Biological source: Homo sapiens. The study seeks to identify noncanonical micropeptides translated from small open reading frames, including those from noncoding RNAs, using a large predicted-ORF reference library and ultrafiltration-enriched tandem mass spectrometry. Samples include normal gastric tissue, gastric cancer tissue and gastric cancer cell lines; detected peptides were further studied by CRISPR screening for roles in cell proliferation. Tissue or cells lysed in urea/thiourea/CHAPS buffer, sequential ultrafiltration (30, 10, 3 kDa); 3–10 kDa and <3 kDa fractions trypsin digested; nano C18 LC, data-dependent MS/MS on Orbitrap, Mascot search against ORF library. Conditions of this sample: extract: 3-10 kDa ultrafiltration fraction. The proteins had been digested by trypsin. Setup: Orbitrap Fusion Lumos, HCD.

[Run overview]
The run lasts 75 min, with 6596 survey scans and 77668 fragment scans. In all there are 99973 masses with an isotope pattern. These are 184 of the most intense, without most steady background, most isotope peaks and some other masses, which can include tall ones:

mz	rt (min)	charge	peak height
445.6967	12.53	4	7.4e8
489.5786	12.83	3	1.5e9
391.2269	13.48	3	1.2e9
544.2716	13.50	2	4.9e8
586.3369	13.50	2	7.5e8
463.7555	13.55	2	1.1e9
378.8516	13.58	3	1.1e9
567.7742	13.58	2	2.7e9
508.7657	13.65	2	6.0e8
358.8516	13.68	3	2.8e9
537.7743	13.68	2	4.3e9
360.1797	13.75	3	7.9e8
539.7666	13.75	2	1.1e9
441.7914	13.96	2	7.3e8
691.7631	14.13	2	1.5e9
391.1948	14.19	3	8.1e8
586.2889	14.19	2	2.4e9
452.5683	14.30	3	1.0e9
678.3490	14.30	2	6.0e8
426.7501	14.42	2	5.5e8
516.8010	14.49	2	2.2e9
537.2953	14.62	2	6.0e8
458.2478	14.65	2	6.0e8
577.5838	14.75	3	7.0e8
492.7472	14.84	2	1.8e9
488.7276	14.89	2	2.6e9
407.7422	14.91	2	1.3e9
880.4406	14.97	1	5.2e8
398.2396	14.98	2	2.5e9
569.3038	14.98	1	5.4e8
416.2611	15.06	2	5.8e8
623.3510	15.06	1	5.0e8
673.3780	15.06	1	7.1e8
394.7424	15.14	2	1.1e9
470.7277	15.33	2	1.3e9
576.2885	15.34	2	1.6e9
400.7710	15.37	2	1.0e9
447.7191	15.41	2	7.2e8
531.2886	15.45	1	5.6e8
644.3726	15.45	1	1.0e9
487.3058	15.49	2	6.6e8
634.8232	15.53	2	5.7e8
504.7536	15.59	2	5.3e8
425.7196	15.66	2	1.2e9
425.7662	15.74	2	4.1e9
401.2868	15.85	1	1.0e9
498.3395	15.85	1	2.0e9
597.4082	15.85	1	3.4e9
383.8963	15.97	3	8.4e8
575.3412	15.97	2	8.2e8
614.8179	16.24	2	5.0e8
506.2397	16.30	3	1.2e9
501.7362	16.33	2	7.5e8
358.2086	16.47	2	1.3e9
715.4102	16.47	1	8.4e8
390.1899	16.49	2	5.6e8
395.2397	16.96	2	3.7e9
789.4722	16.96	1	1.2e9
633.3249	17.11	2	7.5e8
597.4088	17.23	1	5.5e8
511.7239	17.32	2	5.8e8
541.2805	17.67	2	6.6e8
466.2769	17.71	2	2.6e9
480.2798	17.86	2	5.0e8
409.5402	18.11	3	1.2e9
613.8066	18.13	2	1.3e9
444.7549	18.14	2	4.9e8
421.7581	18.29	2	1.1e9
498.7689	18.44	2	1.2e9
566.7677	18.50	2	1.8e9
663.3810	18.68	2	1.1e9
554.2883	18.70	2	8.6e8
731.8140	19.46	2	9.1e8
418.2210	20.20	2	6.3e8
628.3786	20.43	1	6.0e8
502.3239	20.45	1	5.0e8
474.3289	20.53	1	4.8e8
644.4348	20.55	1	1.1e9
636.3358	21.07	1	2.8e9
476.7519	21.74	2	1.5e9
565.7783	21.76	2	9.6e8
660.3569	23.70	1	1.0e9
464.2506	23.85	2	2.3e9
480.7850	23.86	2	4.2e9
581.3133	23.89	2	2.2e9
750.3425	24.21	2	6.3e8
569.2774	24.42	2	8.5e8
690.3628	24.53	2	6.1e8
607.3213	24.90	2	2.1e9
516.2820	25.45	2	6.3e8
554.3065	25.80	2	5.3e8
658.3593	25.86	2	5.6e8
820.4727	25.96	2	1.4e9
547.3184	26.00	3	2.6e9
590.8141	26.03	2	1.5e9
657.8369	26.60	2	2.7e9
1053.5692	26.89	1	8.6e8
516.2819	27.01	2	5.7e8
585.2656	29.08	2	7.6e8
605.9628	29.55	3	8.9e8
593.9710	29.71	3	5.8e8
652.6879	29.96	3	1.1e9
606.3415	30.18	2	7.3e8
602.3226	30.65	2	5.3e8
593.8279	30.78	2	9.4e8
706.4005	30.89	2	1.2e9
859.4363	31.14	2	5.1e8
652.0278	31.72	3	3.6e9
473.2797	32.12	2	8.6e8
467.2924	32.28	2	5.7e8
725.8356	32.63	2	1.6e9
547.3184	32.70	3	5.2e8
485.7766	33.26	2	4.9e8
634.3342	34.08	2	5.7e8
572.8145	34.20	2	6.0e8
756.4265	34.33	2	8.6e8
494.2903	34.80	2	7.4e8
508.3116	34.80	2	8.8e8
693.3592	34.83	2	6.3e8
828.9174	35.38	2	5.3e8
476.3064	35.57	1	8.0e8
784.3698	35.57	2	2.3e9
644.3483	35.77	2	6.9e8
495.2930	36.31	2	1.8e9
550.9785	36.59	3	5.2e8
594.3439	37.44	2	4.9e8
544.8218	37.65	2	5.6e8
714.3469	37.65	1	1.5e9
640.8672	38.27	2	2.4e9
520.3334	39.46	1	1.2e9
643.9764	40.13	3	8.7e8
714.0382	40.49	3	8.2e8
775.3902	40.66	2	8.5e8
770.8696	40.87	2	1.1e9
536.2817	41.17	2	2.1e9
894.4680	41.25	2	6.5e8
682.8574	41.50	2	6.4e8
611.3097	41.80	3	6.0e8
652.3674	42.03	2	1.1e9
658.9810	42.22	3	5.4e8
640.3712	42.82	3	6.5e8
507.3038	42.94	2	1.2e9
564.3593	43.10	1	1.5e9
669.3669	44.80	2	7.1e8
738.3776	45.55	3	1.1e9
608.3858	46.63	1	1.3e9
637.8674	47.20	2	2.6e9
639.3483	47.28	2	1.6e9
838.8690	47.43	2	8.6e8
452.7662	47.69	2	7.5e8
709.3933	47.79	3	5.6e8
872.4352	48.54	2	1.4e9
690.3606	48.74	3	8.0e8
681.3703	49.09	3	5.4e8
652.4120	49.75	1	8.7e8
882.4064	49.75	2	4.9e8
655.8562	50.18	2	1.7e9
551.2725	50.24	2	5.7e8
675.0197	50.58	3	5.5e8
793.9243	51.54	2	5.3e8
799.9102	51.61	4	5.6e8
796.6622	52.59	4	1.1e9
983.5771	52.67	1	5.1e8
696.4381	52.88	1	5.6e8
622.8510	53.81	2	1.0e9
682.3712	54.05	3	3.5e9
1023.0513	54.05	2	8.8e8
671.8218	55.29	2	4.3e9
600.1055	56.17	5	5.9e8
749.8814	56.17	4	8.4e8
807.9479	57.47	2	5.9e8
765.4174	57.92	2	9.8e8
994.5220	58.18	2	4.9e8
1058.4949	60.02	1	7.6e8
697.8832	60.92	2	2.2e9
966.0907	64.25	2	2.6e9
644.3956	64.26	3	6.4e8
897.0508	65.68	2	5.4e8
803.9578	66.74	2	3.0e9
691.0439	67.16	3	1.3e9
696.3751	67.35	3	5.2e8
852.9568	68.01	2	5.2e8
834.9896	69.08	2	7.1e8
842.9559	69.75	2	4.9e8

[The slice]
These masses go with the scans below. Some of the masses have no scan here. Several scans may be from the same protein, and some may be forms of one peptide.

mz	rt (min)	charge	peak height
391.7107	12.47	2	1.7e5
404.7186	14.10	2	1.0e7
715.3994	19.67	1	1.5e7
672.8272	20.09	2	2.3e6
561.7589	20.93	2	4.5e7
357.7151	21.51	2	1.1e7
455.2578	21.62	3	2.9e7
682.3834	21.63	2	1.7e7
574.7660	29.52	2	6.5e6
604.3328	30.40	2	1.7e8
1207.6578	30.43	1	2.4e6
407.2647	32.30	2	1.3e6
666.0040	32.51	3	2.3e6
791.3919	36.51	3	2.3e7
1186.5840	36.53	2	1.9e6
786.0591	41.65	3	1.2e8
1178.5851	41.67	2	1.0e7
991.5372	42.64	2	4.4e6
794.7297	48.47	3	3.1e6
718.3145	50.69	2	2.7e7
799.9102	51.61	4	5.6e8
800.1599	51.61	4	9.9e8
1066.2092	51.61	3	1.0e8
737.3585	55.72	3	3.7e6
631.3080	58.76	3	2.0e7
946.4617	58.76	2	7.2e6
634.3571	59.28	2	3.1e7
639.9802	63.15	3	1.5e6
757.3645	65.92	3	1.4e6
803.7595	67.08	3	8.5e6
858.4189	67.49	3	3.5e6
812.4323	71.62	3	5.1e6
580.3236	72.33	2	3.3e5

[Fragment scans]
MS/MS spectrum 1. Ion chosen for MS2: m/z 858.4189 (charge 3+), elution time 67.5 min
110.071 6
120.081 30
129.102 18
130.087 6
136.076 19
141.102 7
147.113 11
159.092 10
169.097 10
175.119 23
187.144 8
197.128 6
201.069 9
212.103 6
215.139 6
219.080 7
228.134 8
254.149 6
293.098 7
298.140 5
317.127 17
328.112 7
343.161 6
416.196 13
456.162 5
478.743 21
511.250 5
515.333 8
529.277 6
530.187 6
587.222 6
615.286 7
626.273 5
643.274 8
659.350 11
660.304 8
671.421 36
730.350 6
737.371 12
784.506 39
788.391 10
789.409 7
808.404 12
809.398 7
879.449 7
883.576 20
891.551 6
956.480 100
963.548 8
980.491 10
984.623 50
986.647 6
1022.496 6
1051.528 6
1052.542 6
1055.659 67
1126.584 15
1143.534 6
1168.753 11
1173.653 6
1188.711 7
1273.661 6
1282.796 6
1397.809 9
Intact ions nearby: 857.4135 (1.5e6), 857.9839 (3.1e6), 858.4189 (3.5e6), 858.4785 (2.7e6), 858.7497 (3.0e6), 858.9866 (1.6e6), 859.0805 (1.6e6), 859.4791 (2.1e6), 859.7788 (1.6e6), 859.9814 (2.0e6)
Assignments:
120.081 Imm-F
159.092 Imm-W
175.119 y1+
298.140 int. PAE
317.127 b3+
416.196 b4+
478.743 y9++
529.277 b5+
659.350 y6+
788.391 y7+
956.480 y9+
1052.542 y10-NH3+
1126.584 y11+
1273.661 y12+
Leading candidate: GMQVINPMGWDAFGLPAENAAVER (confidence 0.90)
Protein: Leucine--tRNA ligase, mitochondrial (LARS2, Q15031)

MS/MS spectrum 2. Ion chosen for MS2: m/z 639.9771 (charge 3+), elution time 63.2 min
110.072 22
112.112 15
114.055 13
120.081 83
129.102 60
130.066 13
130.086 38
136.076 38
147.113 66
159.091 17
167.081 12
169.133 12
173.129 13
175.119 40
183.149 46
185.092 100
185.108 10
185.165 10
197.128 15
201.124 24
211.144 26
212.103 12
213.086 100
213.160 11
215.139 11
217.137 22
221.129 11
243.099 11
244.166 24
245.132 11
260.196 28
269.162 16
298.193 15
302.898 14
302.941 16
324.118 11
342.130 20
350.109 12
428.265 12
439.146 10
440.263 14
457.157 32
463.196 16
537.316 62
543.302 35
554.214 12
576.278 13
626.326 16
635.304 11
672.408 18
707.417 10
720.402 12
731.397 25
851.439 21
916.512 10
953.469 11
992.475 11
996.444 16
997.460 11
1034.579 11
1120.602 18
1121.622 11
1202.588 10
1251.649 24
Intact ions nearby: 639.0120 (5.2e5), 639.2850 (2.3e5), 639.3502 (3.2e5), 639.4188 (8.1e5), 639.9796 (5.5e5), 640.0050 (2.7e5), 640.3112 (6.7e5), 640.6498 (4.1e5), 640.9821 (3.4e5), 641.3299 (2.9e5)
Assignments:
110.072 Imm-H
120.081 Imm-F
129.102 y1-H2O+
130.086 y1-NH3+
147.113 y1+
183.149 int. PI-CO
185.092 a2+
211.144 int. PI
213.086 b2+
217.137 int. IM-CO
245.132 int. IM
260.196 y2+
324.118 b3-H2O+
342.130 b3+
439.146 b4-H2O+
457.157 b4+
554.214 b5+
626.326 y10++
731.397 y12++
916.512 y7+
1120.602 y9+
1251.649 y10+
Leading candidate: (+26)-ADEDPIMGFHQMFLLK (confidence 0.85); alternatively none of these (confidence 0.15)
Protein: Nuclear transport factor 2 (NUTF2, P61970)

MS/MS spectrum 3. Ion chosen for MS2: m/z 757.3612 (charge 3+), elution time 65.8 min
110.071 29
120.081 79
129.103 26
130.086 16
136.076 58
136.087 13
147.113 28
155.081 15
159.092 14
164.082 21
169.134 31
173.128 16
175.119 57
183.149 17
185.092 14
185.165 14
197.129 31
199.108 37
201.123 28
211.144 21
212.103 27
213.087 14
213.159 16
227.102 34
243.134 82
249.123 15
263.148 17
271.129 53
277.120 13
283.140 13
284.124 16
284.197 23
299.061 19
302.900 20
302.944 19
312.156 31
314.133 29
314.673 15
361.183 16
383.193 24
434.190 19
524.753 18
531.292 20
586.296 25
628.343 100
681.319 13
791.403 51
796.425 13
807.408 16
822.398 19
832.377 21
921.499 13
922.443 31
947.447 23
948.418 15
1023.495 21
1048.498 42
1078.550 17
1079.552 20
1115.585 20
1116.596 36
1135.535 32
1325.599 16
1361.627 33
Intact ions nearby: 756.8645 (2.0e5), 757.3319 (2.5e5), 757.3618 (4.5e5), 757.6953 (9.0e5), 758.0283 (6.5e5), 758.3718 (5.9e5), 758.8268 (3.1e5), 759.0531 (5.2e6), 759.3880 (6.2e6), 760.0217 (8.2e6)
Assignments:
136.076 Imm-Y
175.119 y1+
243.134 a2+
271.129 b2+
314.673 y6++
361.183 y3+
434.190 b3+
531.292 y5+
628.343 y6+
791.403 y7+
832.377 b7+
922.443 y8+
1023.495 y9+
1048.498 y20-NH3++
1135.535 prec++
1325.599 y13+
Leading candidate: (ac)-DLYANNVLSGGTTMYPGIADR (confidence 0.80); alternatively none of these (confidence 0.20)
Protein: Actin, aortic smooth muscle (ACTA2, P62736) (or a close relative), if the peptide is right

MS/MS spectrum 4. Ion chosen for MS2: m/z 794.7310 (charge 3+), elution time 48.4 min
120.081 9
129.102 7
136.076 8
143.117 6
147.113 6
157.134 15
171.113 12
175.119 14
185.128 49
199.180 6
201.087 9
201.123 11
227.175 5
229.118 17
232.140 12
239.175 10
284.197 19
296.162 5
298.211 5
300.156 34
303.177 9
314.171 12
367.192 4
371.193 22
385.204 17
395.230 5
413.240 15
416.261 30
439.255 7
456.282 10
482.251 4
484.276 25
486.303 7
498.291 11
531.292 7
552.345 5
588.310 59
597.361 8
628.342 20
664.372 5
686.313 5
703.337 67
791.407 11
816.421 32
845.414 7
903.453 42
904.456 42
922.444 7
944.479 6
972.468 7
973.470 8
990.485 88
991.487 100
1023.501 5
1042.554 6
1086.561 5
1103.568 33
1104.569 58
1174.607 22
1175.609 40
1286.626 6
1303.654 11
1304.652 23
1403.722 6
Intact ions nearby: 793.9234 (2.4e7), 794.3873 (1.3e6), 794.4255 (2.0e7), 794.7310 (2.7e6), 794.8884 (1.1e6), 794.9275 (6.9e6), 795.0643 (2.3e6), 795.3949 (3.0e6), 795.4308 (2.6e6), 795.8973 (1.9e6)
Assignments: no ion series assigned
Leading candidate: no peptide assigned

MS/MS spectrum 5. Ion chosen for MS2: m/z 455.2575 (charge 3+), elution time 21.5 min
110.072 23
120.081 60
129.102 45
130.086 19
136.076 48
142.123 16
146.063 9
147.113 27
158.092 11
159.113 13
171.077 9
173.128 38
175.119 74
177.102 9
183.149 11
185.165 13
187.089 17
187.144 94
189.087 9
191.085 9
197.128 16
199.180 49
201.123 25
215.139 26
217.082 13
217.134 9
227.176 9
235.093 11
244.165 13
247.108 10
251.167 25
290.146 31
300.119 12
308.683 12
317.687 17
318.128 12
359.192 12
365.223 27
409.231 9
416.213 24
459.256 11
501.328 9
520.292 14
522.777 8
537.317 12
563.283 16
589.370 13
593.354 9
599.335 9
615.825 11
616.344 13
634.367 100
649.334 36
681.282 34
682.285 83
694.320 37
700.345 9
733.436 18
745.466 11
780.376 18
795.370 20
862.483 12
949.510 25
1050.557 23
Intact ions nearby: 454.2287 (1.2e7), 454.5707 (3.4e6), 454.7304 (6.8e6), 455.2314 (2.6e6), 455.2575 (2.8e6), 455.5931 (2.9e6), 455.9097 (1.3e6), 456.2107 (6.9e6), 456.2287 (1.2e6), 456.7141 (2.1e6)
Assignments:
120.081 Imm-F
158.092 y1-NH3+
175.119 y1+
187.144 a2+
197.128 b2-H2O+
215.139 b2+
300.119 int. TSE-H2O
308.683 y5-H2O++
317.687 y5++
318.128 int. TSE
520.292 y4-NH3+
537.317 y4+
634.367 y5+
733.436 y6+
862.483 y7+
949.510 y8+
1050.557 y9+
Leading candidate: ITVTSEVPFSKR (confidence 0.99)
Protein: Large ribosomal subunit protein eL22 (RPL22, P35268)

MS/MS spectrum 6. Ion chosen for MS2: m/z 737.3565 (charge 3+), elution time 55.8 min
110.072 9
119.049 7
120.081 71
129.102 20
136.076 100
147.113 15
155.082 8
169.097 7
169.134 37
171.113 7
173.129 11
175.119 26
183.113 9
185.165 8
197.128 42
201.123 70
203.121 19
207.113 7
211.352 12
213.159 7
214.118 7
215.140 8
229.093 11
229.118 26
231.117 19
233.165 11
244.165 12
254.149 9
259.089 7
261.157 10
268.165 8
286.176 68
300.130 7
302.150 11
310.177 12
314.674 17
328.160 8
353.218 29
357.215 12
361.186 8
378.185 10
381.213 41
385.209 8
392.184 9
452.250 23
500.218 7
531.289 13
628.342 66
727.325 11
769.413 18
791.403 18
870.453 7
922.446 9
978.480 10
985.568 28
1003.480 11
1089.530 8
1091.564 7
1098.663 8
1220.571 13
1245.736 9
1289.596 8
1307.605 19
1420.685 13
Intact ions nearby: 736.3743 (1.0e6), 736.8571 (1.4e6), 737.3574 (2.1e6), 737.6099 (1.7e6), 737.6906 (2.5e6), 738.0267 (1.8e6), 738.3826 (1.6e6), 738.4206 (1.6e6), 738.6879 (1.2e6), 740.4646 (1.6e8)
Assignments:
136.076 Imm-Y
175.119 y1+
201.123 a2+
229.118 b2+
268.165 int. PGI
300.130 int. ANN
314.674 y6++
328.160 int. NNV
357.215 int. VLSG
361.186 y3+
392.184 b3+
531.289 y5+
628.342 y6+
791.403 y7+
922.446 y8+
1220.571 y12+
1289.596 y13-H2O+
1307.605 y13+
1420.685 y14+
Leading candidate: DLYANNVLSGGT(-h2o)TMYPGIADR (confidence 0.45); alternatively DLYANNVLSGGTT(-h2o)MYPGIADR (confidence 0.40); alternatively none of these (confidence 0.15)
Positional isomers that this scan does not fully resolve.
Protein: Actin, aortic smooth muscle (ACTA2, P62736) (or a close relative)

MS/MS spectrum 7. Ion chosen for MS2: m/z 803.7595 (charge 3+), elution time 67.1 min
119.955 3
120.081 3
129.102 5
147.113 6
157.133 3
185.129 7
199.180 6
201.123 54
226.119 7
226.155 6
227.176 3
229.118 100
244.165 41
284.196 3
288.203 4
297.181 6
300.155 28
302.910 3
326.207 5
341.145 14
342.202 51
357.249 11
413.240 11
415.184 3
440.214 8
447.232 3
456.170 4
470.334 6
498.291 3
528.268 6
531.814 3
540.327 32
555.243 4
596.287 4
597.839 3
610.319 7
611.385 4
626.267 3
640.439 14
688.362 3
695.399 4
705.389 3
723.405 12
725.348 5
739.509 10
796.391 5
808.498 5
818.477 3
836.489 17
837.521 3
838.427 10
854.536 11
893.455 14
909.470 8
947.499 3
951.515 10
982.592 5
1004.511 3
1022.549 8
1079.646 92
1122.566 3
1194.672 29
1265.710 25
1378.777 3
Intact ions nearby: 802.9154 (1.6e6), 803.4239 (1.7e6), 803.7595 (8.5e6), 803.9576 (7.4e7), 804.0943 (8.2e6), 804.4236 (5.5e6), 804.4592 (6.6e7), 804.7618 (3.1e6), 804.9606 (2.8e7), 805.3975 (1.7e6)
Assignments:
120.081 Imm-F
129.102 y1-H2O+
147.113 y1+
199.180 a2+
227.176 b2+
342.202 b3+
447.232 y8++
596.287 y5+
796.391 y7+
893.455 y8+
947.499 b9+
1122.566 y10+
Leading candidate: LLDFGSLSNLQVTQPTVGMNFK (confidence 0.90)
Protein: Small ribosomal subunit protein eS17 (RPS17, P08708)
Probably co-isolated: DLLADPQDVGLLLPK, 2+, precursor 803.96. Ions: b2+ 229.118, y2+ 244.165, y3+ 357.249, b4+ 413.240, y4+ 470.334, b5+ 528.268, y6+ 640.439, y7+ 739.509, y8+ 854.536, y9+ 982.592, y10+ 1079.646, y11+ 1194.672, y12+ 1265.710

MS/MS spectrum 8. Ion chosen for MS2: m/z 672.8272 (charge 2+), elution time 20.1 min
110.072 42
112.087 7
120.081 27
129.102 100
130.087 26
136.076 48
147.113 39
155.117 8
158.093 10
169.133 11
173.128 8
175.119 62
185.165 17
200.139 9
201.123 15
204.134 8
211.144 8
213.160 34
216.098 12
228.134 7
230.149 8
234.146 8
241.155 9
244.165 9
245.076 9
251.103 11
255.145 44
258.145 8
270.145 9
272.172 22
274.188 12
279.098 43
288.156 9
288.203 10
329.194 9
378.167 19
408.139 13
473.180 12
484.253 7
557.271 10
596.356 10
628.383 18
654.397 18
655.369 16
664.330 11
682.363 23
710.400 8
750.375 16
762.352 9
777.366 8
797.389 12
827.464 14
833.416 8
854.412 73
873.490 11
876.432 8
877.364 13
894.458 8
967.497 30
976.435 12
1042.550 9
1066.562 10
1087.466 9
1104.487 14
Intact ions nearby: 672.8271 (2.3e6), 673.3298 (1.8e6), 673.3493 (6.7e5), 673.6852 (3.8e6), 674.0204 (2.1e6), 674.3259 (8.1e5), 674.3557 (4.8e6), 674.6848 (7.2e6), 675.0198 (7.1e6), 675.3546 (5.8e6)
Assignments:
110.072 Imm-H
112.087 Imm-R-NH3
136.076 Imm-Y
158.093 y1-NH3+
175.119 y1+
251.103 a2+
279.098 b2+
288.203 y2+
378.167 b3+
484.253 y8++
682.363 y5+
797.389 y6+
854.412 y7+
967.497 y8+
1066.562 y9+
Leading candidate: YDVIGDQEHLR (confidence 0.99)
Protein: Rap1 GTPase-activating protein 1 (RAP1GAP, P47736)

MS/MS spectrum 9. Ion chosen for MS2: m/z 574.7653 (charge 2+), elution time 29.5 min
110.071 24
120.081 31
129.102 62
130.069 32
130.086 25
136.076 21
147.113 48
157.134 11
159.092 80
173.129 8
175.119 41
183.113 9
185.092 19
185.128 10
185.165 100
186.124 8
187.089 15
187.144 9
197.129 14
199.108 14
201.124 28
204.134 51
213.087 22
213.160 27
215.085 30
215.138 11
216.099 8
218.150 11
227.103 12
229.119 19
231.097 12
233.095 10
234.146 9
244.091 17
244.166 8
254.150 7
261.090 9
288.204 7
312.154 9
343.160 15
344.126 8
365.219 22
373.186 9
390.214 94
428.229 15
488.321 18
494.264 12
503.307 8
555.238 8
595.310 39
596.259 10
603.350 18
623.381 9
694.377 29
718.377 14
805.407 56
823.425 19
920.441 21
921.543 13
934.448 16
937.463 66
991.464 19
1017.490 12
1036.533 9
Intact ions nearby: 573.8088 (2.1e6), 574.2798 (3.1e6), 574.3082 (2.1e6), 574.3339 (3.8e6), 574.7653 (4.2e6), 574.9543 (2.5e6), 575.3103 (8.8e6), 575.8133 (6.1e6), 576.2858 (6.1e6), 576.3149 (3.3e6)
Assignments:
130.069 a1+
175.119 y1+
187.089 a2+
215.085 b2+
288.204 y2+
344.126 b3+
488.321 y4+
603.350 y5+
718.377 y6+
805.407 y7+
934.448 y8+
991.464 y9+
Leading candidate: (+26)-MGESDDSILR (confidence 0.80); alternatively none of these (confidence 0.20)
Protein: Small ribosomal subunit protein eS21 (RPS21, P63220), if the peptide is right

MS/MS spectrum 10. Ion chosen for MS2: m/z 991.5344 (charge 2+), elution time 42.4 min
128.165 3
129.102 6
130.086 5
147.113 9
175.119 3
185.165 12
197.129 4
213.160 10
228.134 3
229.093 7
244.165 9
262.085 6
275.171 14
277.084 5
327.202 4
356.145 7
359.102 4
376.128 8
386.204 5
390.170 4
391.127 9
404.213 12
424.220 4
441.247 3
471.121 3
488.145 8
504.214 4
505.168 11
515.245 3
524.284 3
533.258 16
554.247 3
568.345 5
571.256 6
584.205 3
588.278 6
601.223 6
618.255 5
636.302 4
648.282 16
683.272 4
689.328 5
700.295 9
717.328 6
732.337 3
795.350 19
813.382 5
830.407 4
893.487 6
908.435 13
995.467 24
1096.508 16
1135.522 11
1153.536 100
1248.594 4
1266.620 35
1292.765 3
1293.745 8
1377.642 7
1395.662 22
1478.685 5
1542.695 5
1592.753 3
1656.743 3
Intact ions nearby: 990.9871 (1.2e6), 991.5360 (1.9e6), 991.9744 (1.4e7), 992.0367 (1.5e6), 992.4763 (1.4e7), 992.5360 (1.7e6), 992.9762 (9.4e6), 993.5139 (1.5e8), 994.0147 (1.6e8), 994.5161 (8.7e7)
Assignments:
129.102 y1-H2O+
130.086 y1-NH3+
147.113 y1+
197.129 b2+
244.165 y2+
568.345 y5+
689.328 b6+
1293.745 y12+
Leading candidate: (+26)-VAPEEHPTLLTEAPLNPK (confidence 0.40); alternatively none of these (confidence 0.60)
Protein: Actin, aortic smooth muscle (ACTA2, P62736) (or a close relative), if the peptide is right

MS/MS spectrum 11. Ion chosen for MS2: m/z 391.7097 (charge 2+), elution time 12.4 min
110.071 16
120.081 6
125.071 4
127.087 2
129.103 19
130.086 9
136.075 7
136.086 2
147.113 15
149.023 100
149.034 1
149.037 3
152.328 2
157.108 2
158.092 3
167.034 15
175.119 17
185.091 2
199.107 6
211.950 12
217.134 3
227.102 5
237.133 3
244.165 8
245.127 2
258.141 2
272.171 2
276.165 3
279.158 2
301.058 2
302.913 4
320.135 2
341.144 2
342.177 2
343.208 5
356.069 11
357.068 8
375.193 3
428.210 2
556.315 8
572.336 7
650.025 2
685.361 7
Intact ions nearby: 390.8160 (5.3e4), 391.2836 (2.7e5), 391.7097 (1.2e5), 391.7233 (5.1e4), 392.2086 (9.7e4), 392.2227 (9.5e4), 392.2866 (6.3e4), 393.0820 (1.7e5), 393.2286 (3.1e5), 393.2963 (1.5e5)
Assignments:
157.108 y1-H2O+
158.092 y1-NH3+
175.119 y1+
199.107 a2+
227.102 b2+
272.171 y2+
341.144 b3+
343.208 y3+
556.315 y5+
685.361 y6+
Leading candidate: PENVAPR (confidence 0.99)
Protein: T-complex protein 1 subunit delta (CCT4, P50991)

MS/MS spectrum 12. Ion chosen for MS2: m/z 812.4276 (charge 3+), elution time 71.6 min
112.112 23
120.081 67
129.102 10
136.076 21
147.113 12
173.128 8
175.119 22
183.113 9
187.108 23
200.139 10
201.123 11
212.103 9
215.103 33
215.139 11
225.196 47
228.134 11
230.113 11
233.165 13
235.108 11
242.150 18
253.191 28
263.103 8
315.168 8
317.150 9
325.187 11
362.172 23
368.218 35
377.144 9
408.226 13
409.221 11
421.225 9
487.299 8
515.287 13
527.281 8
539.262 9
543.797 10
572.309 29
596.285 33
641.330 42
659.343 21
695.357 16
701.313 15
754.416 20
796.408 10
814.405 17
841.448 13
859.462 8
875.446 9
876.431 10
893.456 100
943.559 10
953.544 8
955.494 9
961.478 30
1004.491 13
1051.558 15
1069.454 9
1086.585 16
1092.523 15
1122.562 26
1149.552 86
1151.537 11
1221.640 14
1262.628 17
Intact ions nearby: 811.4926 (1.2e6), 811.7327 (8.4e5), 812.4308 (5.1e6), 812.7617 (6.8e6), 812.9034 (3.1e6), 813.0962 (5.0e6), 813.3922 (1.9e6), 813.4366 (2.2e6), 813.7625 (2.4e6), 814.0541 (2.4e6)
Compared with scan 7, this peptide measures about 26.00 Da heavier. The peaks in common include that scan's y1+, y5+, y7+, y8+ and y10+.
Assignments:
112.112 a1+
120.081 Imm-F
129.102 y1-H2O+
147.113 y1+
173.128 int. SL-CO
183.113 int. SL-H2O
200.139 int. NL-CO
201.123 int. SL
212.103 int. TQ-H2O
225.196 a2+
228.134 int. NL
230.113 int. TQ
235.108 int. DF-CO
242.150 int. LQ
253.191 b2+
263.103 int. DF
315.168 int. LSN
368.218 b3+
408.226 y3+
515.287 b4+
539.262 y4+
572.309 b5+
596.285 y5+
641.330 b6-H2O+
659.343 b6+
695.357 y6+
754.416 b7-H2O+
796.408 y7+
841.448 b8-H2O+
859.462 b8+
875.446 y8-H2O+
876.431 y8-NH3+
893.456 y8+
955.494 b9-H2O+
1004.491 y9-NH3+
1086.585 b10+
1122.562 y10+
1221.640 y11+
Leading candidate: (+26)-LLDFGSLSNLQVTQPTVGMNFK (confidence 0.90)
Protein: Small ribosomal subunit protein eS17 (RPS17, P08708)

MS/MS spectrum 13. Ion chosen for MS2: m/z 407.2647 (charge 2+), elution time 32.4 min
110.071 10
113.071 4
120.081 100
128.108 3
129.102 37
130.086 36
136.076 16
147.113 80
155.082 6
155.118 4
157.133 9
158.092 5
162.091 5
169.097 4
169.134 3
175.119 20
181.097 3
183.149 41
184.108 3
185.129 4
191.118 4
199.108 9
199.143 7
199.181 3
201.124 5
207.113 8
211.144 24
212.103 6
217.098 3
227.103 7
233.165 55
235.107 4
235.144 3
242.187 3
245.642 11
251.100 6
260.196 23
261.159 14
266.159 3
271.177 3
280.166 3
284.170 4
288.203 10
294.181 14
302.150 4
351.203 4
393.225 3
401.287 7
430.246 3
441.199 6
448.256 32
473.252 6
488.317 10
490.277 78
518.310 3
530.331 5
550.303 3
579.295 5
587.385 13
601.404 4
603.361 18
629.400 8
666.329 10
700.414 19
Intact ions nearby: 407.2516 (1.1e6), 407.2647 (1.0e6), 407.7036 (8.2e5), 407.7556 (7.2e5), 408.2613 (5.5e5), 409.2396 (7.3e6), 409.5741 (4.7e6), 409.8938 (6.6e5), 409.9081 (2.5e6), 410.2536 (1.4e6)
Assignments:
157.133 a2+
158.092 y1-NH3+
175.119 y1+
185.129 b2+
271.177 y2-NH3+
288.203 y2+
401.287 y3+
530.331 y4+
629.400 y5+
Leading candidate: ALVELLR (confidence 0.45); alternatively (+26)-TVTIVVR (confidence 0.15); alternatively none of these (confidence 0.40)
Different peptides fit this precursor.

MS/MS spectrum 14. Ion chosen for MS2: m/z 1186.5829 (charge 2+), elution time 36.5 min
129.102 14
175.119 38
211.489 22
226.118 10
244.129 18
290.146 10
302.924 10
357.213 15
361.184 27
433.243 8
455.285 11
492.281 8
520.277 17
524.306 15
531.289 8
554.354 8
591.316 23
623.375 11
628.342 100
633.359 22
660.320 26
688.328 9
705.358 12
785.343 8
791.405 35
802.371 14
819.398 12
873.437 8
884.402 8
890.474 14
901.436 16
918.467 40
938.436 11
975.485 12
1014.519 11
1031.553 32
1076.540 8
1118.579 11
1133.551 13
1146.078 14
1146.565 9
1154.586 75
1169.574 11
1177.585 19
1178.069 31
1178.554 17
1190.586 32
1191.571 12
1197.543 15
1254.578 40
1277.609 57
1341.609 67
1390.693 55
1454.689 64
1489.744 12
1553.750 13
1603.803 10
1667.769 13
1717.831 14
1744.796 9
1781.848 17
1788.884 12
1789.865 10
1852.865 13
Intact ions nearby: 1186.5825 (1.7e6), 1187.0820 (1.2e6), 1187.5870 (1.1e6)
Assignments:
175.119 y1+
226.118 b2-H2O+
244.129 b2+
290.146 y2+
357.213 b3+
361.184 y3+
492.281 a4+
520.277 b4+
531.289 y5+
591.316 b5+
628.342 y6+
688.328 b6-NH3+
705.358 b6+
791.405 y7+
802.371 b7-NH3+
819.398 b7+
890.474 a8+
901.436 b8-NH3+
918.467 b8+
938.436 y8+
975.485 y9-CH4SO+
1014.519 b9-NH3+
1031.553 b9+
1076.540 y10-CH4SO+
1118.579 b10+
1133.551 y11-CH4SO+
1154.586 prec-CH4SO++
1177.585 prec-H2O++
1178.069 prec-NH3++
1190.586 y12-CH4SO+
1197.543 y11+
1254.578 y12+
1277.609 y13-CH4SO+
1341.609 y13+
1390.693 y14-CH4SO+
1454.689 y14+
1553.750 y15+
1603.803 y16-CH4SO+
1781.848 y17+
1788.884 y18-CH4SO+
1852.865 y18+
Leading candidate: KDLYANNVLSGGTTM(ox)YPGIADR (confidence 0.99)
Protein: Actin, aortic smooth muscle (ACTA2, P62736) (or a close relative)

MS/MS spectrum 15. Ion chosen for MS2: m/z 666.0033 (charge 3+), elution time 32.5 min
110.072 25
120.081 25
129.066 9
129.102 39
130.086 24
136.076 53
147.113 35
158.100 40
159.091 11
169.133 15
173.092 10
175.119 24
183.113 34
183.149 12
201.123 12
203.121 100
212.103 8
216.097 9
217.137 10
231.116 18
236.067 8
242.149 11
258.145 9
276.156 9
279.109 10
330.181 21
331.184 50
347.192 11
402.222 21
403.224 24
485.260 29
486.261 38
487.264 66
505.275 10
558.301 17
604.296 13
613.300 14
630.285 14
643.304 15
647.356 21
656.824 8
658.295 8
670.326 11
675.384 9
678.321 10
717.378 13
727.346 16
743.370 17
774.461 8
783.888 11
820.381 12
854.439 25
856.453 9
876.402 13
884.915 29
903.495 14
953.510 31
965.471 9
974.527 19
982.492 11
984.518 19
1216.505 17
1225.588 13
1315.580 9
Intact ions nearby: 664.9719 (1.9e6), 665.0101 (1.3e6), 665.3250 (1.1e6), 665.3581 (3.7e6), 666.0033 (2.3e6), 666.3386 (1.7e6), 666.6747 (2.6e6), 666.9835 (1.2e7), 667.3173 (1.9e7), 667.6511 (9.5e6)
Assignments:
110.072 Imm-H
175.119 y1+
279.109 b2+
675.384 y6+
678.321 b6+
903.495 y8+
974.527 y9+
Leading candidate: (+26)-DHASIQMNVAEVDKVTGR (confidence 0.25); alternatively none of these (confidence 0.75)
Protein: Small ribosomal subunit protein eS21 (RPS21, P63220), if the peptide is right

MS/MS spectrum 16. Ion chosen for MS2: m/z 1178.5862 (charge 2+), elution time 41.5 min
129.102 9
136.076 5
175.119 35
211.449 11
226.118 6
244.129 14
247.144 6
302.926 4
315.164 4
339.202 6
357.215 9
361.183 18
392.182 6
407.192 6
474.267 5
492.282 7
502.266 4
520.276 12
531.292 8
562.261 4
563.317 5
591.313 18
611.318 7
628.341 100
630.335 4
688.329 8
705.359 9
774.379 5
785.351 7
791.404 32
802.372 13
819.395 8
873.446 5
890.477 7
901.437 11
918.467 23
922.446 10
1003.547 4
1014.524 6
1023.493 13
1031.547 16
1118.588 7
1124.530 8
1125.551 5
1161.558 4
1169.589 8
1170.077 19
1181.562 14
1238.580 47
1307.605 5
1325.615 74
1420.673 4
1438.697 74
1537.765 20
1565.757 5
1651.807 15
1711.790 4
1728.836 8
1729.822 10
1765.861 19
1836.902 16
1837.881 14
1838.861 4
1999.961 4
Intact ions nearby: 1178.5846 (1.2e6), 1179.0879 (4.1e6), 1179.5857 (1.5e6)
Compared with scan 14, this peptide measures about 15.99 Da lighter. Recurring here: scan 14's b8+, b9+, b10+, y1+, y3+, y5+, y6+ and y7+. Shifted by that mass: that scan's y8+ to 922.446, y11+ to 1181.562, y12+ to 1238.580, y13+ to 1325.615, y14+ to 1438.697.
Assignments:
136.076 Imm-Y
175.119 y1+
226.118 b2-H2O+
244.129 b2+
315.164 int. LSGG
339.202 b3-H2O+
357.215 b3+
361.183 y3+
392.182 int. DLY
474.267 y4+
492.282 a4+
502.266 b4-H2O+
520.276 b4+
531.292 y5+
563.317 a5+
591.313 b5+
611.318 y6-NH3+
628.341 y6+
688.329 b6-NH3+
705.359 b6+
774.379 y7-NH3+
791.404 y7+
802.372 b7-NH3+
819.395 b7+
890.477 a8+
901.437 b8-NH3+
918.467 b8+
922.446 y8+
1014.524 b9-NH3+
1023.493 y9+
1031.547 b9+
1118.588 b10+
1124.530 y10+
1169.589 prec-H2O++
1170.077 prec-NH3++
1181.562 y11+
1238.580 y12+
1307.605 y13-H2O+
1325.615 y13+
1420.673 y14-H2O+
1438.697 y14+
1537.765 y15+
1565.757 b15+
1651.807 y16+
1711.790 b16-NH3+
1728.836 b16+
1765.861 y17+
1836.902 y18+
1999.961 y19+
Leading candidate: KDLYANNVLSGGTTMYPGIADR (confidence 0.99)
Protein: Actin, aortic smooth muscle (ACTA2, P62736) (or a close relative)

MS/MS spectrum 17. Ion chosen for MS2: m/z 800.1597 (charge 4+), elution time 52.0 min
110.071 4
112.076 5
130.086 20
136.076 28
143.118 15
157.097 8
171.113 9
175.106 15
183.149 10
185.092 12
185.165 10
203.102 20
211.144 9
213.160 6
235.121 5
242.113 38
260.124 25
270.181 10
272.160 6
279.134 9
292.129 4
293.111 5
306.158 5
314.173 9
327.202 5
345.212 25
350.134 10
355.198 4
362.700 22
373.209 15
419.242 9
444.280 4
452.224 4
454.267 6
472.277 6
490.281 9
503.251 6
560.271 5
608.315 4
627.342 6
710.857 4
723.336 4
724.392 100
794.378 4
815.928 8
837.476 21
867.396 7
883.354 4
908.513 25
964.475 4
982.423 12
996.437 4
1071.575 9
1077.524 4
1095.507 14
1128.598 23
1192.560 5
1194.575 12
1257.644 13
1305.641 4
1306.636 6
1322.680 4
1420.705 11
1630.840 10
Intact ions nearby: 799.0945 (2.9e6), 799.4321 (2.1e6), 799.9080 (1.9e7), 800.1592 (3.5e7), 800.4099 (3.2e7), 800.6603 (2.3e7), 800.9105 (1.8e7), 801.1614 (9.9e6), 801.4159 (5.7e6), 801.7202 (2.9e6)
Assignments:
110.071 Imm-H
136.076 Imm-Y
143.118 int. GI-CO
157.097 int. GV
171.113 int. GI
175.106 a2+
183.149 int. PI-CO
185.092 b2-H2O+
185.165 int. IV-CO
203.102 b2+
211.144 int. PI
213.160 int. IV
235.121 int. PH
242.113 b3-H2O+
260.124 b3+
270.181 int. GIV
272.160 int. TGI
292.129 int. GYA
293.111 int. YE
306.158 y2+
314.173 y5++
345.212 a4+
350.134 int. YEG
355.198 b4-H2O+
362.700 y6++
373.209 b4+
419.242 y3+
444.280 a5+
452.224 int. VTHN
454.267 b5-H2O+
472.277 b5+
490.281 y4+
503.251 int. PIYE
560.271 int. PIYEG
627.342 y5+
710.857 y12++
723.336 int. PIYEGY
724.392 y6+
815.928 y14++
837.476 y7+
908.513 y8+
1071.575 y9+
1128.598 y10+
1257.644 y11+
1306.636 y24++
1420.705 y12+
1630.840 y14+
Leading candidate: TTGIVLDSGDGVTHNVPIYEGYALPHAIMR at M+1 (confidence 0.90)
Protein: Actin, aortic smooth muscle (ACTA2, P62736) (or a close relative)

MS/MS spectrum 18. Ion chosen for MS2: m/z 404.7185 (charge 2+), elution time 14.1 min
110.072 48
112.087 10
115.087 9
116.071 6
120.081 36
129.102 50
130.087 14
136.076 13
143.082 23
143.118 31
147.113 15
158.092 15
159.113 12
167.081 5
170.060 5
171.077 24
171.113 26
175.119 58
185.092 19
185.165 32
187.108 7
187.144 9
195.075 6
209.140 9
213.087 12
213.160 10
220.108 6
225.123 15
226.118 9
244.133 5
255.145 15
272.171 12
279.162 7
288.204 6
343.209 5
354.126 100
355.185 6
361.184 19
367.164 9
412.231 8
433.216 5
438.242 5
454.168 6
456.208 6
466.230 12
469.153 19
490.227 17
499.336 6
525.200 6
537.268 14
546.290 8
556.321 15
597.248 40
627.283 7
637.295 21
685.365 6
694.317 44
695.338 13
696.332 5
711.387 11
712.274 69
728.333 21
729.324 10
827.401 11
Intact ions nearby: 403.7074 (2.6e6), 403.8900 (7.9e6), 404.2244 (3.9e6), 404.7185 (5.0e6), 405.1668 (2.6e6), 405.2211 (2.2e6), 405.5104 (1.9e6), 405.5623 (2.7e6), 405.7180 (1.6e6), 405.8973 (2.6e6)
Relative to scan 11, the neutral mass is about 26.02 Da heavier. Recurring here: scan 11's y1+, y2+, y3+, y5+ and y6+. Shifted by that mass: scan 11's b3+ to 367.164.
Assignments:
112.087 Imm-R-NH3
158.092 y1-NH3+
175.119 y1+
225.123 a2+
255.145 y2-NH3+
272.171 y2+
343.209 y3+
367.164 b3+
466.230 b4+
537.268 b5+
556.321 y5+
685.365 y6+
Leading candidate: (+26)-PENVAPR (confidence 0.90)
Protein: T-complex protein 1 subunit delta (CCT4, P50991)

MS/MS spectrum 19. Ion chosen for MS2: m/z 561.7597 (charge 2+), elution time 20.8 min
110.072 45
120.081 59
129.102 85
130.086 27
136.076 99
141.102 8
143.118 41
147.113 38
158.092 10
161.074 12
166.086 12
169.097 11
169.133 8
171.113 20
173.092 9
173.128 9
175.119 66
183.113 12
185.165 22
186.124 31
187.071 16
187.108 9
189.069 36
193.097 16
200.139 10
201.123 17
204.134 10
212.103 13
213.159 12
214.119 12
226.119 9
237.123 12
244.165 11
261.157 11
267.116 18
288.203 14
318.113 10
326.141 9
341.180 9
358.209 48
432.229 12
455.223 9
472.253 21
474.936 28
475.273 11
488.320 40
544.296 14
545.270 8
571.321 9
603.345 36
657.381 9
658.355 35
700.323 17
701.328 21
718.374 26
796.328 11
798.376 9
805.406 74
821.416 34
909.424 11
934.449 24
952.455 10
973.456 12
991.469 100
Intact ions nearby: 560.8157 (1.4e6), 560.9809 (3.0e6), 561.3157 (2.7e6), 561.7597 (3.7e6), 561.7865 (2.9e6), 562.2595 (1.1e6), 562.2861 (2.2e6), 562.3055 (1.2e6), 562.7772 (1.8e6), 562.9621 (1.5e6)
Assignments:
158.092 y1-NH3+
161.074 a2+
175.119 y1+
189.069 b2+
288.203 y2+
318.113 b3+
488.320 y4+
603.345 y5+
718.374 y6+
805.406 y7+
934.449 y8+
973.456 y9-H2O+
991.469 y9+
Leading candidate: MGESDDSILR (confidence 0.99)
Protein: Small ribosomal subunit protein eS21 (RPS21, P63220)

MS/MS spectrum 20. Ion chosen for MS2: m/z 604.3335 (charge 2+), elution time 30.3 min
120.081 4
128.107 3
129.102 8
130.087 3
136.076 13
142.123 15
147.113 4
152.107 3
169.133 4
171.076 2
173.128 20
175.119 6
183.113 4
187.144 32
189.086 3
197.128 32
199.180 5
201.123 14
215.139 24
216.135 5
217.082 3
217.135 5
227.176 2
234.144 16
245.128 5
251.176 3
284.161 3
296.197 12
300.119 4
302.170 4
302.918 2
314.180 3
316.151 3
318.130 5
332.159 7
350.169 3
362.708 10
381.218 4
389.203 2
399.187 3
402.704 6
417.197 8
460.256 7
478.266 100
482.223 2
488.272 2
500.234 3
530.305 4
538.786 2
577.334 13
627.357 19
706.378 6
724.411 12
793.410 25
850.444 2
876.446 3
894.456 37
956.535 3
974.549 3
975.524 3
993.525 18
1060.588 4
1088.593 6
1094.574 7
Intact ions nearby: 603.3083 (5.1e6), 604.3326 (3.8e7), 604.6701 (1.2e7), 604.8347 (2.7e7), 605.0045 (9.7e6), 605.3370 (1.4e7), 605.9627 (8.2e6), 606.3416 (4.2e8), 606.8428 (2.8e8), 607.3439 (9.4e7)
Relative to scan 5, the neutral mass is about 156.10 Da lighter. Recurring here: that scan's b2+. Shifted by that mass: that scan's y5+ to 478.266 (y4+ here), y6+ to 577.334 (y5+ here), y7+ to 706.378 (y6+ here), y8+ to 793.410 (y7+ here), y9+ to 894.456 (y8+ here).
Assignments:
120.081 Imm-F
129.102 y1-H2O+
130.087 y1-NH3+
147.113 y1+
171.076 int. TS-H2O
173.128 int. TV-CO
183.113 int. TV-H2O
187.144 a2+
189.086 int. TS
197.128 b2-H2O+
201.123 int. TV
215.139 b2+
216.135 y2-H2O+
217.082 int. SE
217.135 int. PF-CO
234.144 y2+
245.128 int. PF
284.161 int. TVT-H2O
296.197 b3-H2O+
300.119 int. TSE-H2O
302.170 int. TVT
316.151 int. SEV
318.130 int. TSE
332.159 int. PFS
389.203 int. TVTS
417.197 int. VTSE
460.256 y4-H2O+
478.266 y4+
538.786 y10-H2O++
577.334 y5+
706.378 y6+
793.410 y7+
876.446 y8-H2O+
894.456 y8+
975.524 y9-H2O+
993.525 y9+
1094.574 y10+
Leading candidate: ITVTSEVPFSK (confidence 0.99)
Protein: Large ribosomal subunit protein eL22 (RPL22, P35268)

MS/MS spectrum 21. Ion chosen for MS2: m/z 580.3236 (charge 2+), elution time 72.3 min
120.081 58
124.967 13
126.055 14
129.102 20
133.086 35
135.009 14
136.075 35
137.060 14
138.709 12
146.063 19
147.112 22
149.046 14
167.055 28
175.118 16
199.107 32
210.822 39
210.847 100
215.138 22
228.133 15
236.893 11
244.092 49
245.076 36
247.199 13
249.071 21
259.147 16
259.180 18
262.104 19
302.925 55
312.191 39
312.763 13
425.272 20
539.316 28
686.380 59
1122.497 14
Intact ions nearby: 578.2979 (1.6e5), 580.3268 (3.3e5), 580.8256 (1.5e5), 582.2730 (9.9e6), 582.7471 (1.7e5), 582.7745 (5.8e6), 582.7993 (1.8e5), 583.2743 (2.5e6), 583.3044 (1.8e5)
Assignments:
120.081 Imm-F
199.107 b2+
244.092 y2-H2O+
245.076 y2-NH3+
262.104 y2+
312.191 b3+
425.272 b4+
539.316 b5+
686.380 b6+
Leading candidate: (+26)-TALINFLVQD (confidence 0.90)
Protein: Leucine--tRNA ligase, mitochondrial (LARS2, Q15031)

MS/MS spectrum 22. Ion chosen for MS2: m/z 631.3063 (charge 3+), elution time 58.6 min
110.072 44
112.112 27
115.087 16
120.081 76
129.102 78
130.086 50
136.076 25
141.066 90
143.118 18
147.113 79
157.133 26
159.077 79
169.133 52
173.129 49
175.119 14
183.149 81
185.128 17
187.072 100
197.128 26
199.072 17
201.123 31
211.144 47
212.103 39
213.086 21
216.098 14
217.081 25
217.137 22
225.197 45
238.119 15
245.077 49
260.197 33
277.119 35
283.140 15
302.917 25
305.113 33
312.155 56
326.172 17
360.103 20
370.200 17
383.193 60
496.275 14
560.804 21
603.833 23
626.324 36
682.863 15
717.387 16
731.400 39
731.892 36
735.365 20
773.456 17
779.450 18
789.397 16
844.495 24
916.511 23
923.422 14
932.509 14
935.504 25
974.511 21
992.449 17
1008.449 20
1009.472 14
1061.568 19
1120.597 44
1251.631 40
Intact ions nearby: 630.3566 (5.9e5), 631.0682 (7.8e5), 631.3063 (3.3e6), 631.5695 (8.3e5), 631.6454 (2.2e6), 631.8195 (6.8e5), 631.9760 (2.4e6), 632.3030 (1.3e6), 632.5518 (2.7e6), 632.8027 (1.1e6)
Against scan 2, this peptide measures about 26.01 Da lighter. Recurring here: scan 2's y1+, y2+, y7+, y9+, y10+, y10++ and y12++. Moved by the same mass: that scan's b2+ to 187.072.
Assignments:
110.072 Imm-H
120.081 Imm-F
129.102 y1-H2O+
130.086 y1-NH3+
147.113 y1+
159.077 a2+
187.072 b2+
260.197 y2+
326.172 int. DPI
360.103 int. DED
560.804 y9++
626.324 y10++
682.863 y11++
731.400 y12++
779.450 y6+
916.511 y7+
1120.597 y9+
1251.631 y10+
Leading candidate: ADEDPIMGFHQMFLLK (confidence 0.99)
Protein: Nuclear transport factor 2 (NUTF2, P61970)

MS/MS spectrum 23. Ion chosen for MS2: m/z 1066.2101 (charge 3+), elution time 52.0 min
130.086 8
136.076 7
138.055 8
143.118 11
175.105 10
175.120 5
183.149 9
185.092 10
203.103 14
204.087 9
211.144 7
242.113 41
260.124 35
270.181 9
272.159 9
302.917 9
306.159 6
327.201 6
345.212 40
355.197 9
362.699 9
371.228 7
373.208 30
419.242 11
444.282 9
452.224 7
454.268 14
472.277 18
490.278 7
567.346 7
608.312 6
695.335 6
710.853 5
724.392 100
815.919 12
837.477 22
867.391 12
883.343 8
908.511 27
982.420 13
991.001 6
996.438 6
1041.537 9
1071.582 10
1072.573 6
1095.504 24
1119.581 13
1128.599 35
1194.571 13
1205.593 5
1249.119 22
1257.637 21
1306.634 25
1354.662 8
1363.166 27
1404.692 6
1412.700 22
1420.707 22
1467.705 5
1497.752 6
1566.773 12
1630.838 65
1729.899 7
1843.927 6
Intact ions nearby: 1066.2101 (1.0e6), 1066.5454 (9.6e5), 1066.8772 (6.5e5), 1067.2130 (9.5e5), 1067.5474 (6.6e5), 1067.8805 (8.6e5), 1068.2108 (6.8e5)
Assignments:
136.076 Imm-Y
175.105 a2+
175.120 y1+
183.149 int. PI-CO
185.092 b2-H2O+
203.103 b2+
211.144 int. PI
242.113 b3-H2O+
260.124 b3+
270.181 int. GIV
272.159 int. TGI
306.159 y2+
345.212 a4+
355.197 b4-H2O+
362.699 y6++
371.228 int. TGIV
373.208 b4+
419.242 y3+
444.282 a5+
452.224 int. VTHN
454.268 b5-H2O+
472.277 b5+
490.278 y4+
567.346 b6-H2O+
710.853 y12++
724.392 y6+
815.919 y14++
837.477 y7+
908.511 y8+
991.001 y17++
1041.537 y18++
1071.582 y9+
1119.581 y20++
1128.599 y10+
1205.593 y22++
1249.119 y23++
1257.637 y11+
1306.634 y24++
1354.662 y25-NH3++
1363.166 y25++
1412.700 y26++
1420.707 y12+
1467.705 b15+
1497.752 y28++
1566.773 b16+
1630.838 y14+
1729.899 y15+
1843.927 y16+
Leading candidate: TTGIVLDSGDGVTHNVPIYEGYALPHAIMR (confidence 0.99)
Protein: Actin, aortic smooth muscle (ACTA2, P62736) (or a close relative)

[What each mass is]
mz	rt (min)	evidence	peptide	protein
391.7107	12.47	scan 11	PENVAPR	CCT4
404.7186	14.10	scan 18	(+26)-PENVAPR	CCT4
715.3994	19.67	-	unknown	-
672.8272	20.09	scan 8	YDVIGDQEHLR	RAP1GAP
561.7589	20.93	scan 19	MGESDDSILR	RPS21
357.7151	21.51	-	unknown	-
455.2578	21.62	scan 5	ITVTSEVPFSKR	RPL22
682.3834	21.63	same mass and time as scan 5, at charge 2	ITVTSEVPFSKR	RPL22
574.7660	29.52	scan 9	(+26)-MGESDDSILR (uncertain)	RPS21, if the peptide is right
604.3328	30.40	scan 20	ITVTSEVPFSK	RPL22
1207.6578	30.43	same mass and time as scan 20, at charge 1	ITVTSEVPFSK	RPL22
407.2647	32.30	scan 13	ALVELLR (only a guess)	-
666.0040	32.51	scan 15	(+26)-DHASIQMNVAEVDKVTGR (only a guess)	RPS21, if the peptide is right
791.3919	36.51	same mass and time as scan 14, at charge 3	KDLYANNVLSGGTTM(ox)YPGIADR	ACTA2 (or a close relative)
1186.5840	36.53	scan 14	KDLYANNVLSGGTTM(ox)YPGIADR	ACTA2 (or a close relative)
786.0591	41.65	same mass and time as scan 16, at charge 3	KDLYANNVLSGGTTMYPGIADR	ACTA2 (or a close relative)
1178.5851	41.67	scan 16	KDLYANNVLSGGTTMYPGIADR	ACTA2 (or a close relative)
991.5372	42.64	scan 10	(+26)-VAPEEHPTLLTEAPLNPK (only a guess)	ACTA2 (or a close relative), if the peptide is right
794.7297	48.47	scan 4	unknown	-
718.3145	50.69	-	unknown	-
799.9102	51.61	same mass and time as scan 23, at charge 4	TTGIVLDSGDGVTHNVPIYEGYALPHAIMR	ACTA2 (or a close relative)
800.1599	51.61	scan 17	TTGIVLDSGDGVTHNVPIYEGYALPHAIMR at M+1	ACTA2 (or a close relative)
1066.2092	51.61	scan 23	TTGIVLDSGDGVTHNVPIYEGYALPHAIMR	ACTA2 (or a close relative)
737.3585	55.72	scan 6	DLYANNVLSGGT(-h2o)TMYPGIADR (site uncertain)	ACTA2 (or a close relative)
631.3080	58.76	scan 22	ADEDPIMGFHQMFLLK	NUTF2
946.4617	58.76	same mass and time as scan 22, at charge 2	ADEDPIMGFHQMFLLK	NUTF2
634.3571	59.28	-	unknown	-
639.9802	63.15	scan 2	(+26)-ADEDPIMGFHQMFLLK	NUTF2
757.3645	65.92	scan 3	(ac)-DLYANNVLSGGTTMYPGIADR (uncertain)	ACTA2 (or a close relative), if the peptide is right
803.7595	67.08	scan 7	LLDFGSLSNLQVTQPTVGMNFK	RPS17
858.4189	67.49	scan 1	GMQVINPMGWDAFGLPAENAAVER	LARS2
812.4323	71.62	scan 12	(+26)-LLDFGSLSNLQVTQPTVGMNFK	RPS17
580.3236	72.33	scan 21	(+26)-TALINFLVQD	LARS2

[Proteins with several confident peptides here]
- Scans 1 and 21: 2 peptides of Leucine--tRNA ligase, mitochondrial (LARS2, Q15031). These scans cover residues 119-142 and 894-903 of its 903 residues.
- Scans 5 and 20: 2 peptides of Large ribosomal subunit protein eL22 (RPL22, P35268). These scans cover residues 70-81 of its 128 residues.
- Scans 6, 14, 16, 17 and 23: 3 peptides of Actin, aortic smooth muscle (ACTA2, P62736). These scans cover residues 150-179 and 293-314 of its 377 residues. Each could also come from a close relative. Scans 3 and 10 may belong here too.